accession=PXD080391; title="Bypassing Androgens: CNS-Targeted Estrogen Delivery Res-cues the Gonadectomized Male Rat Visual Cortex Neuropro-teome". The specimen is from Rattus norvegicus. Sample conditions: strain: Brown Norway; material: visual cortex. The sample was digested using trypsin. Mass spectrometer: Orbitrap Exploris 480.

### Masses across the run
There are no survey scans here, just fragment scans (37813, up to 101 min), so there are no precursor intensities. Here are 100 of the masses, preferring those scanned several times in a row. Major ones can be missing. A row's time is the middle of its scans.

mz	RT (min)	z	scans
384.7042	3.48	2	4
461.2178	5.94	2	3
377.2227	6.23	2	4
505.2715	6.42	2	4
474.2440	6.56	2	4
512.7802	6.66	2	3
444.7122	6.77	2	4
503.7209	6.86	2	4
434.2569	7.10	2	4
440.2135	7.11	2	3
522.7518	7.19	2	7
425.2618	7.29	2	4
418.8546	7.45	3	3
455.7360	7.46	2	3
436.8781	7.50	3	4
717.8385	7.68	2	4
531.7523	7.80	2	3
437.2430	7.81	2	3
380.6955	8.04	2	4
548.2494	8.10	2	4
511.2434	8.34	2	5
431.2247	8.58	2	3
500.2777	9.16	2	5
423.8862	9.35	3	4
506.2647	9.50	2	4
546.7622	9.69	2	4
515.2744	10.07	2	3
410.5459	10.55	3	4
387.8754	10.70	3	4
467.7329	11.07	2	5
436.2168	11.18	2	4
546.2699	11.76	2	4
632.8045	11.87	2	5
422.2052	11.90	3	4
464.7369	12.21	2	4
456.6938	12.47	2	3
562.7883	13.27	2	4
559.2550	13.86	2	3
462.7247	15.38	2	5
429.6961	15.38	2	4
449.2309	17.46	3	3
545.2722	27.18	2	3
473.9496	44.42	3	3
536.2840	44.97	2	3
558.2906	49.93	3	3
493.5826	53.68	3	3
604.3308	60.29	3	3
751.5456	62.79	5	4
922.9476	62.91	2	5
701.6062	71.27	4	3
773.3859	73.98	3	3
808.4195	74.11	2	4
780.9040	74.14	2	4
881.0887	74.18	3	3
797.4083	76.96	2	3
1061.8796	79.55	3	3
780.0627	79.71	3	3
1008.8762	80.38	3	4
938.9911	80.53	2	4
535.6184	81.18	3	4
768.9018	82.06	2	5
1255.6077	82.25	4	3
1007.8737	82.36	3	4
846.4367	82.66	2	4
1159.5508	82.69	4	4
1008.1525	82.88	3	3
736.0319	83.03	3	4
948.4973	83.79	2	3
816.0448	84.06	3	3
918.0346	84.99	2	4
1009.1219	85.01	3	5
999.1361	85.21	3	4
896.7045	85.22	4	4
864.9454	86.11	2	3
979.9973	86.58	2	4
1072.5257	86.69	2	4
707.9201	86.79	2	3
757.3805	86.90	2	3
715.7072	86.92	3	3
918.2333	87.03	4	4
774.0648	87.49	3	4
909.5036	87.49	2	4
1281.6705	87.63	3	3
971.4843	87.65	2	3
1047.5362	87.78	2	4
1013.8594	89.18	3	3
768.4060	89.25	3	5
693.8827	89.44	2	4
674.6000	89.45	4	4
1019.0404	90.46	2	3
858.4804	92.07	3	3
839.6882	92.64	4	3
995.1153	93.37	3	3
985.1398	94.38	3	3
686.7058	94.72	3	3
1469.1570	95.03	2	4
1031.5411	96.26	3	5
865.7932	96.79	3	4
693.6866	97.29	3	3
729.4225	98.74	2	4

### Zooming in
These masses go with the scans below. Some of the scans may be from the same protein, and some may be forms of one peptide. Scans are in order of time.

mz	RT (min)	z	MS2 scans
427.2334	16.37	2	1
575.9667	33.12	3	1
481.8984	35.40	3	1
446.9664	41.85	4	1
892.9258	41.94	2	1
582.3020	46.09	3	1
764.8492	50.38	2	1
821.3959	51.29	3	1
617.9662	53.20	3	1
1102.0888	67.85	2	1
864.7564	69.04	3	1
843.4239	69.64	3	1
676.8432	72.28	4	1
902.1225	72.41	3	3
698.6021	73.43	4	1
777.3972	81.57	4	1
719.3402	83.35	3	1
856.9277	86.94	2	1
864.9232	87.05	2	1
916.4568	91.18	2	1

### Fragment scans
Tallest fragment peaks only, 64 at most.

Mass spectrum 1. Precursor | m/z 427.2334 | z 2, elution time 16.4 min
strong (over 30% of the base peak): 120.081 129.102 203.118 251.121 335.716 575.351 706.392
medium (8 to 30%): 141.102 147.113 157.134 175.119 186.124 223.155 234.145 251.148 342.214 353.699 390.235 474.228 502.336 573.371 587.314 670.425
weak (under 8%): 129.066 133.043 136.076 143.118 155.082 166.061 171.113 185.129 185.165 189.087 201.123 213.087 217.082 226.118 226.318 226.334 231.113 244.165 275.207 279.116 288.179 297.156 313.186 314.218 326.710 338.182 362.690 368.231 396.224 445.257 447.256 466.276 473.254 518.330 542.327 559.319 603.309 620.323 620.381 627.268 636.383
What it could be: {"FMGKGVSK": "near certain"}
Fragment matches: imm. F at 120.081, y1-H2O at 129.102, y1 at 147.113, internal-GK at 186.124, y2 at 234.145, a2 at 251.121, b2 at 279.116, y6²⁺ at 288.179, internal-GKGV at 342.214, y7²⁺ at 353.699, y4 at 390.235, y5 at 518.330, y6 at 575.351, b6 at 620.323, y7 at 706.392

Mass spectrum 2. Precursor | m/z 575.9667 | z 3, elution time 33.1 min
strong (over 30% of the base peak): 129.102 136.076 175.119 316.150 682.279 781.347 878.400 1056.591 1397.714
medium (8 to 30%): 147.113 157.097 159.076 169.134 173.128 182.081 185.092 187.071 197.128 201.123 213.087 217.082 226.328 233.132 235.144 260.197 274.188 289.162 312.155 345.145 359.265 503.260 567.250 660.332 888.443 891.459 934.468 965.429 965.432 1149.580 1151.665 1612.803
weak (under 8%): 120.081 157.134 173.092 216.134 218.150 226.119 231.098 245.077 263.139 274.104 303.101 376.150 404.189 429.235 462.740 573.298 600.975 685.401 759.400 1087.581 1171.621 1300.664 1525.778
What it could be: {"ISQPEDSRQPSNVIR": "near certain"}
Fragment matches: a2 at 173.128, y1 at 175.119, b2 at 201.123, b3-NH3 at 312.155, y6 at 685.401, y9 at 1056.591, y10 at 1171.621, y11 at 1300.664, y12 at 1397.714, y13 at 1525.778, y14 at 1612.803
Probable second peptide in the scan: GESPVDYDGGR/2 at m/z 576.25, with b2 at 187.071, b3 at 274.104, y3 at 289.162, y4 at 404.189, y5 at 567.250, y6 at 682.279, y7 at 781.347, y8 at 878.400, y9 at 965.432

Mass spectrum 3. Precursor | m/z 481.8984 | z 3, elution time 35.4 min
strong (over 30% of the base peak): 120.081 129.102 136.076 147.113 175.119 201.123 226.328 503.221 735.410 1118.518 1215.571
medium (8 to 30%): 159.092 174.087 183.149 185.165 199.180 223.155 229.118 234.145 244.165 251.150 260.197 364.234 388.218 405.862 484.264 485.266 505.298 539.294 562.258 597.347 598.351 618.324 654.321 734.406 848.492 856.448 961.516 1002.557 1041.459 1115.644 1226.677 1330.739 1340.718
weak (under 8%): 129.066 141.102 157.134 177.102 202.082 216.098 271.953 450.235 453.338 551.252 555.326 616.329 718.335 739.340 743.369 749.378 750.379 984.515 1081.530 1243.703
What it could be: {"DLPLGRDN[Deamidated]GQSDR": "toss-up"}
Fragment matches: y1 at 175.119, a2 at 201.123, b2 at 229.118, y11³⁺ at 405.862, y9²⁺ at 503.221, internal-PLGRD at 539.294, y10-NH3²⁺ at 551.252, y5 at 562.258, internal-PLGRDN[Deamidated] at 654.321, b7-NH3 at 750.379, y10 at 1118.518, y11 at 1215.571

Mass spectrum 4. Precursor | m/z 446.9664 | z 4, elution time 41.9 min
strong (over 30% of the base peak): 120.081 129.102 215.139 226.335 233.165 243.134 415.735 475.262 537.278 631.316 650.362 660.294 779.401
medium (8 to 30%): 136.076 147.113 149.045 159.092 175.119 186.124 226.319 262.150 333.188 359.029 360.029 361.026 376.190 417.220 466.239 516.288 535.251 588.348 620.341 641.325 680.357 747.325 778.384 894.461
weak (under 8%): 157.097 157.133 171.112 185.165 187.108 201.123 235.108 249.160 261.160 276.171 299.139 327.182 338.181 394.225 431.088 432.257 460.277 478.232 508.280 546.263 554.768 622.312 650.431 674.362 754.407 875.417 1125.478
What it could be: {"AGKYDLDFKSPDDASR": "very likely"}
Fragment matches: b3-H2O²⁺ at 120.081, imm. Y at 136.076, y1 at 175.119, y2 at 262.150, y3 at 333.188, internal-DFKS at 478.232, b5 at 535.251, b10-NH3²⁺ at 554.768, y6 at 660.294, y7 at 747.325, y8 at 875.417
Probable second peptide in the scan: LFDVGGQR/2 at m/z 446.24, with b2 at 261.160, y4 at 417.220, y5 at 516.288, y6 at 631.316, y7 at 778.384

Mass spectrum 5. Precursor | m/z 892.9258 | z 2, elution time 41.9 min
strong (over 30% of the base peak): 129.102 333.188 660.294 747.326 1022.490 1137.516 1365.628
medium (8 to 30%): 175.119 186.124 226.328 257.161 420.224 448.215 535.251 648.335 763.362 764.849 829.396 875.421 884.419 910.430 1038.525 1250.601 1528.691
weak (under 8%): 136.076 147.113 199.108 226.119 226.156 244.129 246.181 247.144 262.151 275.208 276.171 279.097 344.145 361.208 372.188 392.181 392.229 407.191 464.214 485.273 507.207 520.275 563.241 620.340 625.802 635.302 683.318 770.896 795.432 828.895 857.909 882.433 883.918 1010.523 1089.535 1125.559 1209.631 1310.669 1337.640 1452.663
Same neutral mass as scan 4, in a different charge state and at about the same time. The peaks in common include that scan's b5, y1, y2, y3, y6, y7 and y8.
What it could be: {"AGKYDLDFKSPDDASR": "near certain"}
Fragment matches: imm. Y at 136.076, y1 at 175.119, internal-GK at 186.124, b3 at 257.161, y2 at 262.151, internal-FK at 276.171, internal-YD at 279.097, y3 at 333.188, internal-DLD at 344.145, internal-YDL at 392.181, a4 at 392.229, internal-KYD at 407.191, b4 at 420.224, y4 at 448.215, internal-GKYD at 464.214, internal-YDLD at 507.207, internal-KYDL at 520.275, b5 at 535.251, y5 at 563.241, a6 at 620.340, y11²⁺ at 625.802, b6 at 648.335, y6 at 660.294, y12²⁺ at 683.318, y7 at 747.326, b7 at 763.362, y13²⁺ at 764.849, y14²⁺ at 828.895, y14²⁺ M+1 at 829.396, y8 at 875.421, a8 at 882.433, precursor-H2O²⁺ at 883.918, precursor-NH3²⁺ at 884.419, b8 at 910.430, y9 at 1022.490, b9 at 1038.525, b10 at 1125.559, y10 at 1137.516, y11 at 1250.601, b12 at 1337.640, y12 at 1365.628, b13 at 1452.663, y13 at 1528.691

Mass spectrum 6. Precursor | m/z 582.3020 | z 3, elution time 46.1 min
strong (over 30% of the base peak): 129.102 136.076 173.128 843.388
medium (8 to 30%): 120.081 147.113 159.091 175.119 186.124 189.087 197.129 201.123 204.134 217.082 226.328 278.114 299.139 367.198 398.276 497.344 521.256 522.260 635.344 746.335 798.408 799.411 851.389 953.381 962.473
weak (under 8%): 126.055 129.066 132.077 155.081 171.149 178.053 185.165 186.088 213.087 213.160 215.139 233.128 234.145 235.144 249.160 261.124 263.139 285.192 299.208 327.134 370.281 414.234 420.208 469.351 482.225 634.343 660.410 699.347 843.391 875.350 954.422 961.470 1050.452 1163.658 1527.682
What it could be: {"GKIVVYNQPYTDYGK": "near certain"}
Fragment matches: y1-H2O at 129.102, imm. Y at 136.076, y1 at 147.113, b2 at 186.124, y2 at 204.134, b3 at 299.208, y3 at 367.198, a4 at 370.281, b4 at 398.276, a5 at 469.351, y4 at 482.225, b5 at 497.344, b6 at 660.410, y6 at 746.335, y7 at 843.388, y8-NH3 at 954.422
Probable second peptide in the scan: SIYYITGESK/2 at m/z 580.79, with b2 at 201.123, y2 at 234.145, y4 at 420.208, y5 at 521.256, y6 at 634.343, b7 at 798.408

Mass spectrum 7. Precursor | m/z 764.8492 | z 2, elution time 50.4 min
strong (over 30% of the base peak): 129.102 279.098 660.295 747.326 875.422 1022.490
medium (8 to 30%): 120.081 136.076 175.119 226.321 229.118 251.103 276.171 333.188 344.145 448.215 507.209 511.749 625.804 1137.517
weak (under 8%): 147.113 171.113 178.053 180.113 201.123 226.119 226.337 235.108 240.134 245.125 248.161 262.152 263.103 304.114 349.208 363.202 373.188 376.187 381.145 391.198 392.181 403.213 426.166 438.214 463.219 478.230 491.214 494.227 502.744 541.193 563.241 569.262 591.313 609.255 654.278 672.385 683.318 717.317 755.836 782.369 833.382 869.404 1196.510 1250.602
Against scan 4, this peptide measures about 256.15 Da lighter. Shared peaks include that scan's y1, y2, y3, y6, y7 and y8. Shifted by that mass: that scan's b5 to 279.098 (b2 here).
What it could be: {"YDLDFKSPDDASR": "near certain"}
Fragment matches: imm. F at 120.081, imm. Y at 136.076, y1 at 175.119, internal-DL-CO at 201.123, internal-DL at 229.118, internal-DF-CO at 235.108, y2-NH3 at 245.125, a2 at 251.103, y2 at 262.152, internal-DF at 263.103, internal-FK at 276.171, b2 at 279.098, y3 at 333.188, internal-DLD at 344.145, internal-FKS at 363.202, internal-LDF at 376.187, internal-DFK at 391.198, b3 at 392.181, y8²⁺ at 438.214, y4 at 448.215, internal-DFKS at 478.230, internal-DLDF at 491.214, y9-H2O²⁺ at 502.744, b4 at 507.209, y9²⁺ at 511.749, y5 at 563.241, y10²⁺ at 569.262, y11²⁺ at 625.804, b5 at 654.278, y6 at 660.295, y12²⁺ at 683.318, y7 at 747.326, b6 at 782.369, b7 at 869.404, y8 at 875.422, y9 at 1022.490, y10 at 1137.517, b10 at 1196.510, y11 at 1250.602

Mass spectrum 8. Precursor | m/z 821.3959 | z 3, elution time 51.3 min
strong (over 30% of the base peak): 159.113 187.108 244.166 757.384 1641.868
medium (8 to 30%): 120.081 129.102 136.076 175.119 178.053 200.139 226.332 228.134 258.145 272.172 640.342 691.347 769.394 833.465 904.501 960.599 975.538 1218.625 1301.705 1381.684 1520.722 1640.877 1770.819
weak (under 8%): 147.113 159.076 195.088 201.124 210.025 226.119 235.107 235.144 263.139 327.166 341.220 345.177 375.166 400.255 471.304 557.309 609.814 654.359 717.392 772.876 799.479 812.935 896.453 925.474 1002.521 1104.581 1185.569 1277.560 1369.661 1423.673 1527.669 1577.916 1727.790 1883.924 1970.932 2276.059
What it could be: {"SVASFSIYSPHTGHQGYQDGVPK": "near certain"}
Fragment matches: imm. F at 120.081, y1-H2O at 129.102, imm. Y at 136.076, y1 at 147.113, a2 at 159.113, b2 at 187.108, y2 at 244.166, b3 at 258.145, b4-H2O at 327.166, b4 at 345.177, y4 at 400.255, y11 at 1185.569, y13 at 1423.673, y14 at 1520.722, y16 at 1770.819, y18 at 1970.932, y21 at 2276.059

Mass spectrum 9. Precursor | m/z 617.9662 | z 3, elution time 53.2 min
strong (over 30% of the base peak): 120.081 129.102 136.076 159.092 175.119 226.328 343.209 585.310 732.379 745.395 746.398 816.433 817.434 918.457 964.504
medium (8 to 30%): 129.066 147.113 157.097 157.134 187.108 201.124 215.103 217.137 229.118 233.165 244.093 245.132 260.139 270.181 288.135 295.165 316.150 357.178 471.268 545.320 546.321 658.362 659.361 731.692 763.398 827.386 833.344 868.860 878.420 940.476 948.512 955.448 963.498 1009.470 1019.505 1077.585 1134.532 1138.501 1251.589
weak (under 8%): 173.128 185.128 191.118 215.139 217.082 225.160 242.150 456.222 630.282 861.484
What it could be: {"IDQLMIEMDGTENKSK": "very likely"}
Fragment matches: y1-H2O at 129.102, y1 at 147.113, a2 at 201.124, b2 at 229.118, b3 at 357.178, y7-H2O at 745.395, y7 at 763.398, y8 at 878.420, y9 at 1009.470, y10 at 1138.501, y11 at 1251.589
Probable second peptide in the scan: GVLFASGQNLAR/2 at m/z 616.84, with b2 at 157.097, y1 at 175.119, b3 at 270.181, y6 at 658.362, y8 at 816.433, y9 at 963.498

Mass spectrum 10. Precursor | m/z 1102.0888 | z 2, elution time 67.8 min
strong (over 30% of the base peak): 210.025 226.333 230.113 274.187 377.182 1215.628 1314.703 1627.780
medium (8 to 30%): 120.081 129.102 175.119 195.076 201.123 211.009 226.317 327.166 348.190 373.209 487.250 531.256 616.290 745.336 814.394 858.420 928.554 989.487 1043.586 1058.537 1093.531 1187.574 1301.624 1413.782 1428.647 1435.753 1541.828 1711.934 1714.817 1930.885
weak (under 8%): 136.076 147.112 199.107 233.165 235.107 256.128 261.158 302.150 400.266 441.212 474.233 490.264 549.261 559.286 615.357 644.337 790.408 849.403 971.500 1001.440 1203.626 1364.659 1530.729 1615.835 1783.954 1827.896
What it could be: {"FTATAGIQVVGDDLTVTNPKR": "near certain"}
Fragment matches: imm. F at 120.081, y1 at 175.119, internal-TAG at 230.113, b3-H2O at 302.150, y3 at 400.266, b5-H2O at 474.233, b6-H2O at 531.256, b6 at 549.261, y5 at 615.357, b7-H2O at 644.337, b8 at 790.408, y8 at 928.554, y9 at 1043.586, y11 at 1215.628, y12 at 1314.703, y13 at 1413.782, y14 at 1541.828, y16 at 1711.934

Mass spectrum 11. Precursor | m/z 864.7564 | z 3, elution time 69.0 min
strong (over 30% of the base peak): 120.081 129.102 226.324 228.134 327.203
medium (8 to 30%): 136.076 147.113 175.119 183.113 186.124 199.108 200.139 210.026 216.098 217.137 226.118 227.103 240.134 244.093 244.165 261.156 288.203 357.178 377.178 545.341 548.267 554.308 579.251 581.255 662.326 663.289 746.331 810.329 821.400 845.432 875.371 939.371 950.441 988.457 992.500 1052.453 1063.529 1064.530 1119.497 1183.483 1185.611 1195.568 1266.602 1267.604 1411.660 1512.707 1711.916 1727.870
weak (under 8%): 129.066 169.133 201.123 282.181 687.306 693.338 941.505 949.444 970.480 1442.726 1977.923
What it could be: {"LNVVEQEKIDQLMIEM[Oxidation]DGTENK": "very likely"}
Fragment matches: y1-H2O at 129.102, y1 at 147.113, a2 at 200.139, b2 at 228.134, y2 at 261.156, b3 at 327.203, internal-VEQ at 357.178, y5 at 548.267, y6 at 663.289, y7-CH4SO at 746.331, y7 at 810.329, y8-CH4SO at 875.371, y8 at 939.371, y9-CH4SO at 988.457, y9 at 1052.453, y10-CH4SO at 1119.497, y10 at 1183.483

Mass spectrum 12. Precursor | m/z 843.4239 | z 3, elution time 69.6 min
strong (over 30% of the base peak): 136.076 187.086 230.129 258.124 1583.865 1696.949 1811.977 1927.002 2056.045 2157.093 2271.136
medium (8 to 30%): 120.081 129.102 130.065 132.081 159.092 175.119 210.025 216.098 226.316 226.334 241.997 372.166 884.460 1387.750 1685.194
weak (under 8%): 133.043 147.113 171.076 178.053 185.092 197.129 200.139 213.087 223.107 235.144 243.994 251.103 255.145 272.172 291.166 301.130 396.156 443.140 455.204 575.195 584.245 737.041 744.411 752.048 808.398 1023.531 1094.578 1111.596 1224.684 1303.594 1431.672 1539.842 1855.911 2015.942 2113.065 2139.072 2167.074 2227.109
What it could be: {"AWNTEDDLPVYLARPGSAAQTPR": "near certain"}
Fragment matches: imm. Y at 136.076, imm. W at 159.092, y1 at 175.119, internal-PV at 197.129, internal-NT at 216.098, a2 at 230.129, y2-NH3 at 255.145, b2 at 258.124, y2 at 272.172, internal-WN at 301.130, b3 at 372.166, b4-H2O at 455.204, b5-H2O at 584.245, y9 at 884.460, y10-NH3 at 1023.531, y11-NH3 at 1094.578, y11 at 1111.596, y12 at 1224.684, y13 at 1387.750, y15 at 1583.865, y16 at 1696.949, y17 at 1811.977, y18 at 1927.002, y19 at 2056.045, y20-H2O at 2139.072, y20 at 2157.093, y21 at 2271.136
Probable second peptide in the scan: YSYVC[Carbamidomethyl]PDLVKEFNKYDTDGSK/3 at m/z 843.40, with y1 at 147.113, b2 at 251.103, y3 at 291.166, y12 at 1431.672, y16 at 1855.911, y17 at 2015.942

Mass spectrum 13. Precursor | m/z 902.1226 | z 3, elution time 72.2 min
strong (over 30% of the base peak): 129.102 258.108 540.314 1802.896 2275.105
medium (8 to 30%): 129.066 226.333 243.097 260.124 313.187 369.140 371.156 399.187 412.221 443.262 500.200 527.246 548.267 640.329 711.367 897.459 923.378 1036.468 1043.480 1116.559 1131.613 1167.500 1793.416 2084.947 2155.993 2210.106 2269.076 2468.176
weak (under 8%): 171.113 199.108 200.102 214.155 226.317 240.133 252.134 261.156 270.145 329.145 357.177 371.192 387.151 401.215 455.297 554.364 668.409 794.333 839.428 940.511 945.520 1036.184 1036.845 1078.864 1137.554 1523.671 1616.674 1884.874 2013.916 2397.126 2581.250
What it could be: {"KLNVVEQEKIDQLMIEMDGTENK": "very likely"}
Fragment matches: y1-H2O at 129.102, y2 at 261.156, b4 at 455.297, y5 at 548.267, b5 at 554.364, y7 at 794.333, y8 at 923.378, b8 at 940.511, y9 at 1036.468, y10 at 1167.500, y13 at 1523.671

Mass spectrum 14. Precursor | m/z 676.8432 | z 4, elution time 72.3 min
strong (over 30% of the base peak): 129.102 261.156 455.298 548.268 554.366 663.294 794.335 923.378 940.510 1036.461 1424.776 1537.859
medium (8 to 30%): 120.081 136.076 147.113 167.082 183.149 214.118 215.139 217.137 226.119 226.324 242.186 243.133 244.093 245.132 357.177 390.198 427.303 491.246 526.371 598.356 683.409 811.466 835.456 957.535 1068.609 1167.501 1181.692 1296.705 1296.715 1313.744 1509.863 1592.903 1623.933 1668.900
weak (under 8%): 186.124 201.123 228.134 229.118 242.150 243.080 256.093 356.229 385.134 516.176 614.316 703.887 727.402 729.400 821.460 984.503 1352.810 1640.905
The same neutral mass as scan 13, at another charge and at about the same time. Recurring here: scan 13's b5, b8, y2, y5, y7, y8, y9 and y10.
What it could be: {"KLNVVEQEKIDQLMIEMDGTENK": "near certain"}
Fragment matches: y1-H2O at 129.102, y1 at 147.113, internal-NV-CO at 186.124, internal-VE-CO at 201.123, internal-NV at 214.118, internal-IE-CO at 215.139, internal-LM-CO at 217.137, internal-LN at 228.134, internal-VE at 229.118, internal-QL at 242.150, b2 at 242.186, internal-IE at 243.133, internal-DQ at 244.093, internal-LM at 245.132, y2 at 261.156, b3 at 356.229, internal-VEQ at 357.177, y3 at 390.198, a4 at 427.303, b4 at 455.298, y4 at 491.246, a5 at 526.371, y5 at 548.268, b5 at 554.366, y6 at 663.294, b6 at 683.409, b12-H2O²⁺ at 703.887, y7 at 794.335, b7 at 811.466, y8 at 923.378, b8 at 940.510, y9 at 1036.461, b9 at 1068.609, y10 at 1167.501, b10 at 1181.692, b11 at 1296.715, b12 at 1424.776, a13 at 1509.863, b13 at 1537.859, a14 at 1640.905, b14 at 1668.900

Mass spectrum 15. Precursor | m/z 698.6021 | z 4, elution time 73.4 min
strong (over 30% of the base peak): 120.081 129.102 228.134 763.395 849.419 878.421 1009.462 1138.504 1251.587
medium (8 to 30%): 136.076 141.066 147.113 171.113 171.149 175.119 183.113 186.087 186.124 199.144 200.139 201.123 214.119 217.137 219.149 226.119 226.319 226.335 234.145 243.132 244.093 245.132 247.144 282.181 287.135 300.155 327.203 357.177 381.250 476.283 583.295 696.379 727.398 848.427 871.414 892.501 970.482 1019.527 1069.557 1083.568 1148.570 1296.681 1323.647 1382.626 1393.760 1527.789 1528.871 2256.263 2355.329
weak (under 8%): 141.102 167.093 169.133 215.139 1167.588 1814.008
Compared with scan 9, the neutral mass is about 939.50 Da heavier. The peaks in common include scan 9's y1, y7, y8, y9, y10 and y11. Moved by the same mass: scan 9's b3 to 1296.681 (b11 here).
What it could be: {"LNVVEQEKIDQLMIEMDGTENKSK": "near certain"}
Fragment matches: y1-H2O at 129.102, y1 at 147.113, a2 at 200.139, b2 at 228.134, y2 at 234.145, b3 at 327.203, internal-VEQ at 357.177, y4 at 476.283, b12-H2O²⁺ at 696.379, y7 at 763.395, y8 at 878.421, y9 at 1009.462, y10 at 1138.504, y11 at 1251.587, b11 at 1296.681, y12 at 1382.626

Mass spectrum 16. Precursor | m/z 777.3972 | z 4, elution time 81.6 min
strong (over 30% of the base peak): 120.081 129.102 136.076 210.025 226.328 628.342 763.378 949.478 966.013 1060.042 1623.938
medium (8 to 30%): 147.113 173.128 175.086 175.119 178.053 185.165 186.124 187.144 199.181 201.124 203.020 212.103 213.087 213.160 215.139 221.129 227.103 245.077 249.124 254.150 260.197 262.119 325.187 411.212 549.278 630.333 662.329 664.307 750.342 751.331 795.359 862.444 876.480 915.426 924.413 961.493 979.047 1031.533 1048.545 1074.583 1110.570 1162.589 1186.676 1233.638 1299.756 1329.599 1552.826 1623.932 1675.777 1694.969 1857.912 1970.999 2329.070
What it could be: {"YGKDATNVGDEGGFAPNILENKEALELLK at M+1": "toss-up", "YGKDATN[Deamidated]VGDEGGFAPNILENKEALELLK": "long shot"}
The extra dalton could be deamidation or an isotope peak.
Fragment matches for the leading candidate: imm. F at 120.081, y1-H2O at 129.102, imm. Y at 136.076, y1 at 147.113, y3²⁺ at 187.144, y2 at 260.197, internal-GGF at 262.119, internal-PNI at 325.187, b7 at 750.342, y10 at 1186.676, y11 at 1299.756, y14 at 1623.932, y15 at 1694.969

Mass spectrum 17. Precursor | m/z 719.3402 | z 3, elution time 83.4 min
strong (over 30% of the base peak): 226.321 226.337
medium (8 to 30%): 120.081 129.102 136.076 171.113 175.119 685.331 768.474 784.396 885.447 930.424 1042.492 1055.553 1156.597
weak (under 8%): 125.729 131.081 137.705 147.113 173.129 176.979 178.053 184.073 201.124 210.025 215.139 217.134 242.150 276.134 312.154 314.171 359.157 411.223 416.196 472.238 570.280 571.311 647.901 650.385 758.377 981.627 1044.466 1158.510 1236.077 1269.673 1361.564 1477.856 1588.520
What it could be: no confident match
Several fragments fit a peptide of similar m/z: VTEQLIEAINNGDFEAYTK/3 at m/z 719.02, with y1 at 147.113, b2 at 201.124, y3 at 411.223, b5 at 571.311, y6 at 758.377, y8 at 930.424, y9 at 1044.466, y10 at 1158.510

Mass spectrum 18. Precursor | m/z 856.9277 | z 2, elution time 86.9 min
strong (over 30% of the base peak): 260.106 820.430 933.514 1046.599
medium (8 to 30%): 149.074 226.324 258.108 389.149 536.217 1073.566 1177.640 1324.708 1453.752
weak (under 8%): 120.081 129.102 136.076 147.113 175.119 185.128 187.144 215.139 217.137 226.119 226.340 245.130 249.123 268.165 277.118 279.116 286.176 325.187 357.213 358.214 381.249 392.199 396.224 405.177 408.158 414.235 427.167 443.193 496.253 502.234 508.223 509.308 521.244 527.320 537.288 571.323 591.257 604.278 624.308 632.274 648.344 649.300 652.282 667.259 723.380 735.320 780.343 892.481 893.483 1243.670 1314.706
What it could be: {"MQEFMILPVGASSFR": "near certain"}
Fragment matches: imm. F at 120.081, y1 at 175.119, internal-MI-CO at 217.137, internal-MI at 245.130, internal-EF-CO at 249.123, internal-QE at 258.108, b2 at 260.106, internal-EF at 277.118, internal-FM at 279.116, internal-PVGA at 325.187, internal-MIL at 358.214, b3 at 389.149, internal-FMI at 392.199, internal-QEF at 405.177, internal-EFM at 408.158, y4 at 496.253, a4 at 508.223, internal-EFMI at 521.244, b4 at 536.217, y6 at 624.308, b5 at 667.259, y7 at 723.380, b6 at 780.343, y8 at 820.430, y9 at 933.514, y10 at 1046.599, y11 at 1177.640, y12 at 1324.708, y13 at 1453.752
Probable second peptide in the scan: AITIAGIPQSIIEC[Carbamidomethyl]VK/2 at m/z 856.98, with y1 at 147.113, b2 at 185.128, b3 at 286.176, b6 at 527.320, y9 at 1073.566, y11 at 1243.670, y12 at 1314.706

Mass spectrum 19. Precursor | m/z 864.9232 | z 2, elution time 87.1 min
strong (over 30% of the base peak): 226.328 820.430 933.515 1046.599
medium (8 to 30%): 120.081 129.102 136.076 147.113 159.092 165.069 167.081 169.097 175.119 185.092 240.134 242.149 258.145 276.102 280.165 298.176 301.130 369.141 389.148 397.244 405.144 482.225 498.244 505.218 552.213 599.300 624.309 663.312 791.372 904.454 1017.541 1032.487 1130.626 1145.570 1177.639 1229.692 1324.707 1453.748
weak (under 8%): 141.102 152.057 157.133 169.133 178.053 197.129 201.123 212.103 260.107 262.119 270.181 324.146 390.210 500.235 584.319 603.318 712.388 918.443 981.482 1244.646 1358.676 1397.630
Against scan 18, the neutral mass is about 15.99 Da heavier. The peaks in common include that scan's y1, y6, y8, y9, y10, y11, y12 and y13. Moved by the same mass: that scan's b2 to 276.102, b3 to 405.144, b4 to 552.213.
What it could be: {"M[Oxidation]QEFMILPVGASSFR": "near certain"}
Fragment matches: imm. F at 120.081, y1 at 175.119, b2-CH4SO at 212.103, b2 at 276.102, b3 at 405.144, b4 at 552.213, y6 at 624.309, y8 at 820.430, y9 at 933.515, y10 at 1046.599, y11 at 1177.639, y12 at 1324.707, y13 at 1453.748
Probable second peptide in the scan: SDPSIVLLLQC[Carbamidomethyl]DIQK/2 at m/z 864.97, with y1 at 147.113, b5 at 500.235, b6 at 599.300, y5 at 663.312, b7 at 712.388, y6 at 791.372, y7 at 904.454, y8 at 1017.541, y9 at 1130.626, y10 at 1229.692

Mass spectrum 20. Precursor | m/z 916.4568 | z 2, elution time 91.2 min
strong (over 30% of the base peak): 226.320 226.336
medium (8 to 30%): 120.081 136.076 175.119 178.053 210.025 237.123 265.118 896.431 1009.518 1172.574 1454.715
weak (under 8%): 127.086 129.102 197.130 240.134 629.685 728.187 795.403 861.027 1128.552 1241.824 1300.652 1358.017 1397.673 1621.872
What it could be: {"TYLGPQYLTLMDNFR": "near certain"}
Fragment matches: imm. F at 120.081, imm. Y at 136.076, y1 at 175.119, a2 at 237.123, b2 at 265.118, y7 at 896.431, y8 at 1009.518, y9 at 1172.574, y10 at 1300.652, y11 at 1397.673, y12 at 1454.715

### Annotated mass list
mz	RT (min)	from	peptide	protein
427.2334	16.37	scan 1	FMGKGVSK	Eno1
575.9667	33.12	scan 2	ISQPEDSRQPSNVIR	Szrd1
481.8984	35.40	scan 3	DLPLGRDN[Deamidated]GQSDR (uncertain)	Crmp1, if the peptide is right
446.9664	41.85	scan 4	AGKYDLDFKSPDDASR	Eno1
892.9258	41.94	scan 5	AGKYDLDFKSPDDASR	Eno1
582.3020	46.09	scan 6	GKIVVYNQPYTDYGK	Cpq
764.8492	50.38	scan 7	YDLDFKSPDDASR	Eno1
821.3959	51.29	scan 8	SVASFSIYSPHTGHQGYQDGVPK	Cpq
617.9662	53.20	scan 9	IDQLMIEMDGTENKSK	Eno1
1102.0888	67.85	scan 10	FTATAGIQVVGDDLTVTNPKR	Eno1
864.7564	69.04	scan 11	LNVVEQEKIDQLMIEM[Oxidation]DGTENK	Eno1
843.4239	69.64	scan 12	AWNTEDDLPVYLARPGSAAQTPR	Crmp1
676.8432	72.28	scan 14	KLNVVEQEKIDQLMIEMDGTENK	Eno1
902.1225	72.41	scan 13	KLNVVEQEKIDQLMIEMDGTENK	Eno1
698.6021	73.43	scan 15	LNVVEQEKIDQLMIEMDGTENKSK	Eno1
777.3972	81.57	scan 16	YGKDATNVGDEGGFAPNILENKEALELLK at M+1 (uncertain)	Eno1, if the peptide is right
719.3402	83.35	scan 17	unknown	-
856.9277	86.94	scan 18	MQEFMILPVGASSFR	Eno1
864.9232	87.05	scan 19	M[Oxidation]QEFMILPVGASSFR	Eno1
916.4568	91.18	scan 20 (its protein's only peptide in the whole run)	TYLGPQYLTLMDNFR	Inhca (rests on one peptide)

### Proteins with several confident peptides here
- Scans 1, 4, 5, 7, 9, 10, 11, 13, 14, 15, 18 and 19: 9 peptides of Alpha-enolase (Eno1, P04764). These scans cover residues 57-64, 81-105, 165-179, 254-269 and 307-327 of its 434 residues. Scan 16 may belong here too.
- Scans 6 and 8: 2 peptides of Carboxypeptidase Q (Cpq, Q6IRK9). These scans cover residues 168-182 and 206-228 of its 472 residues.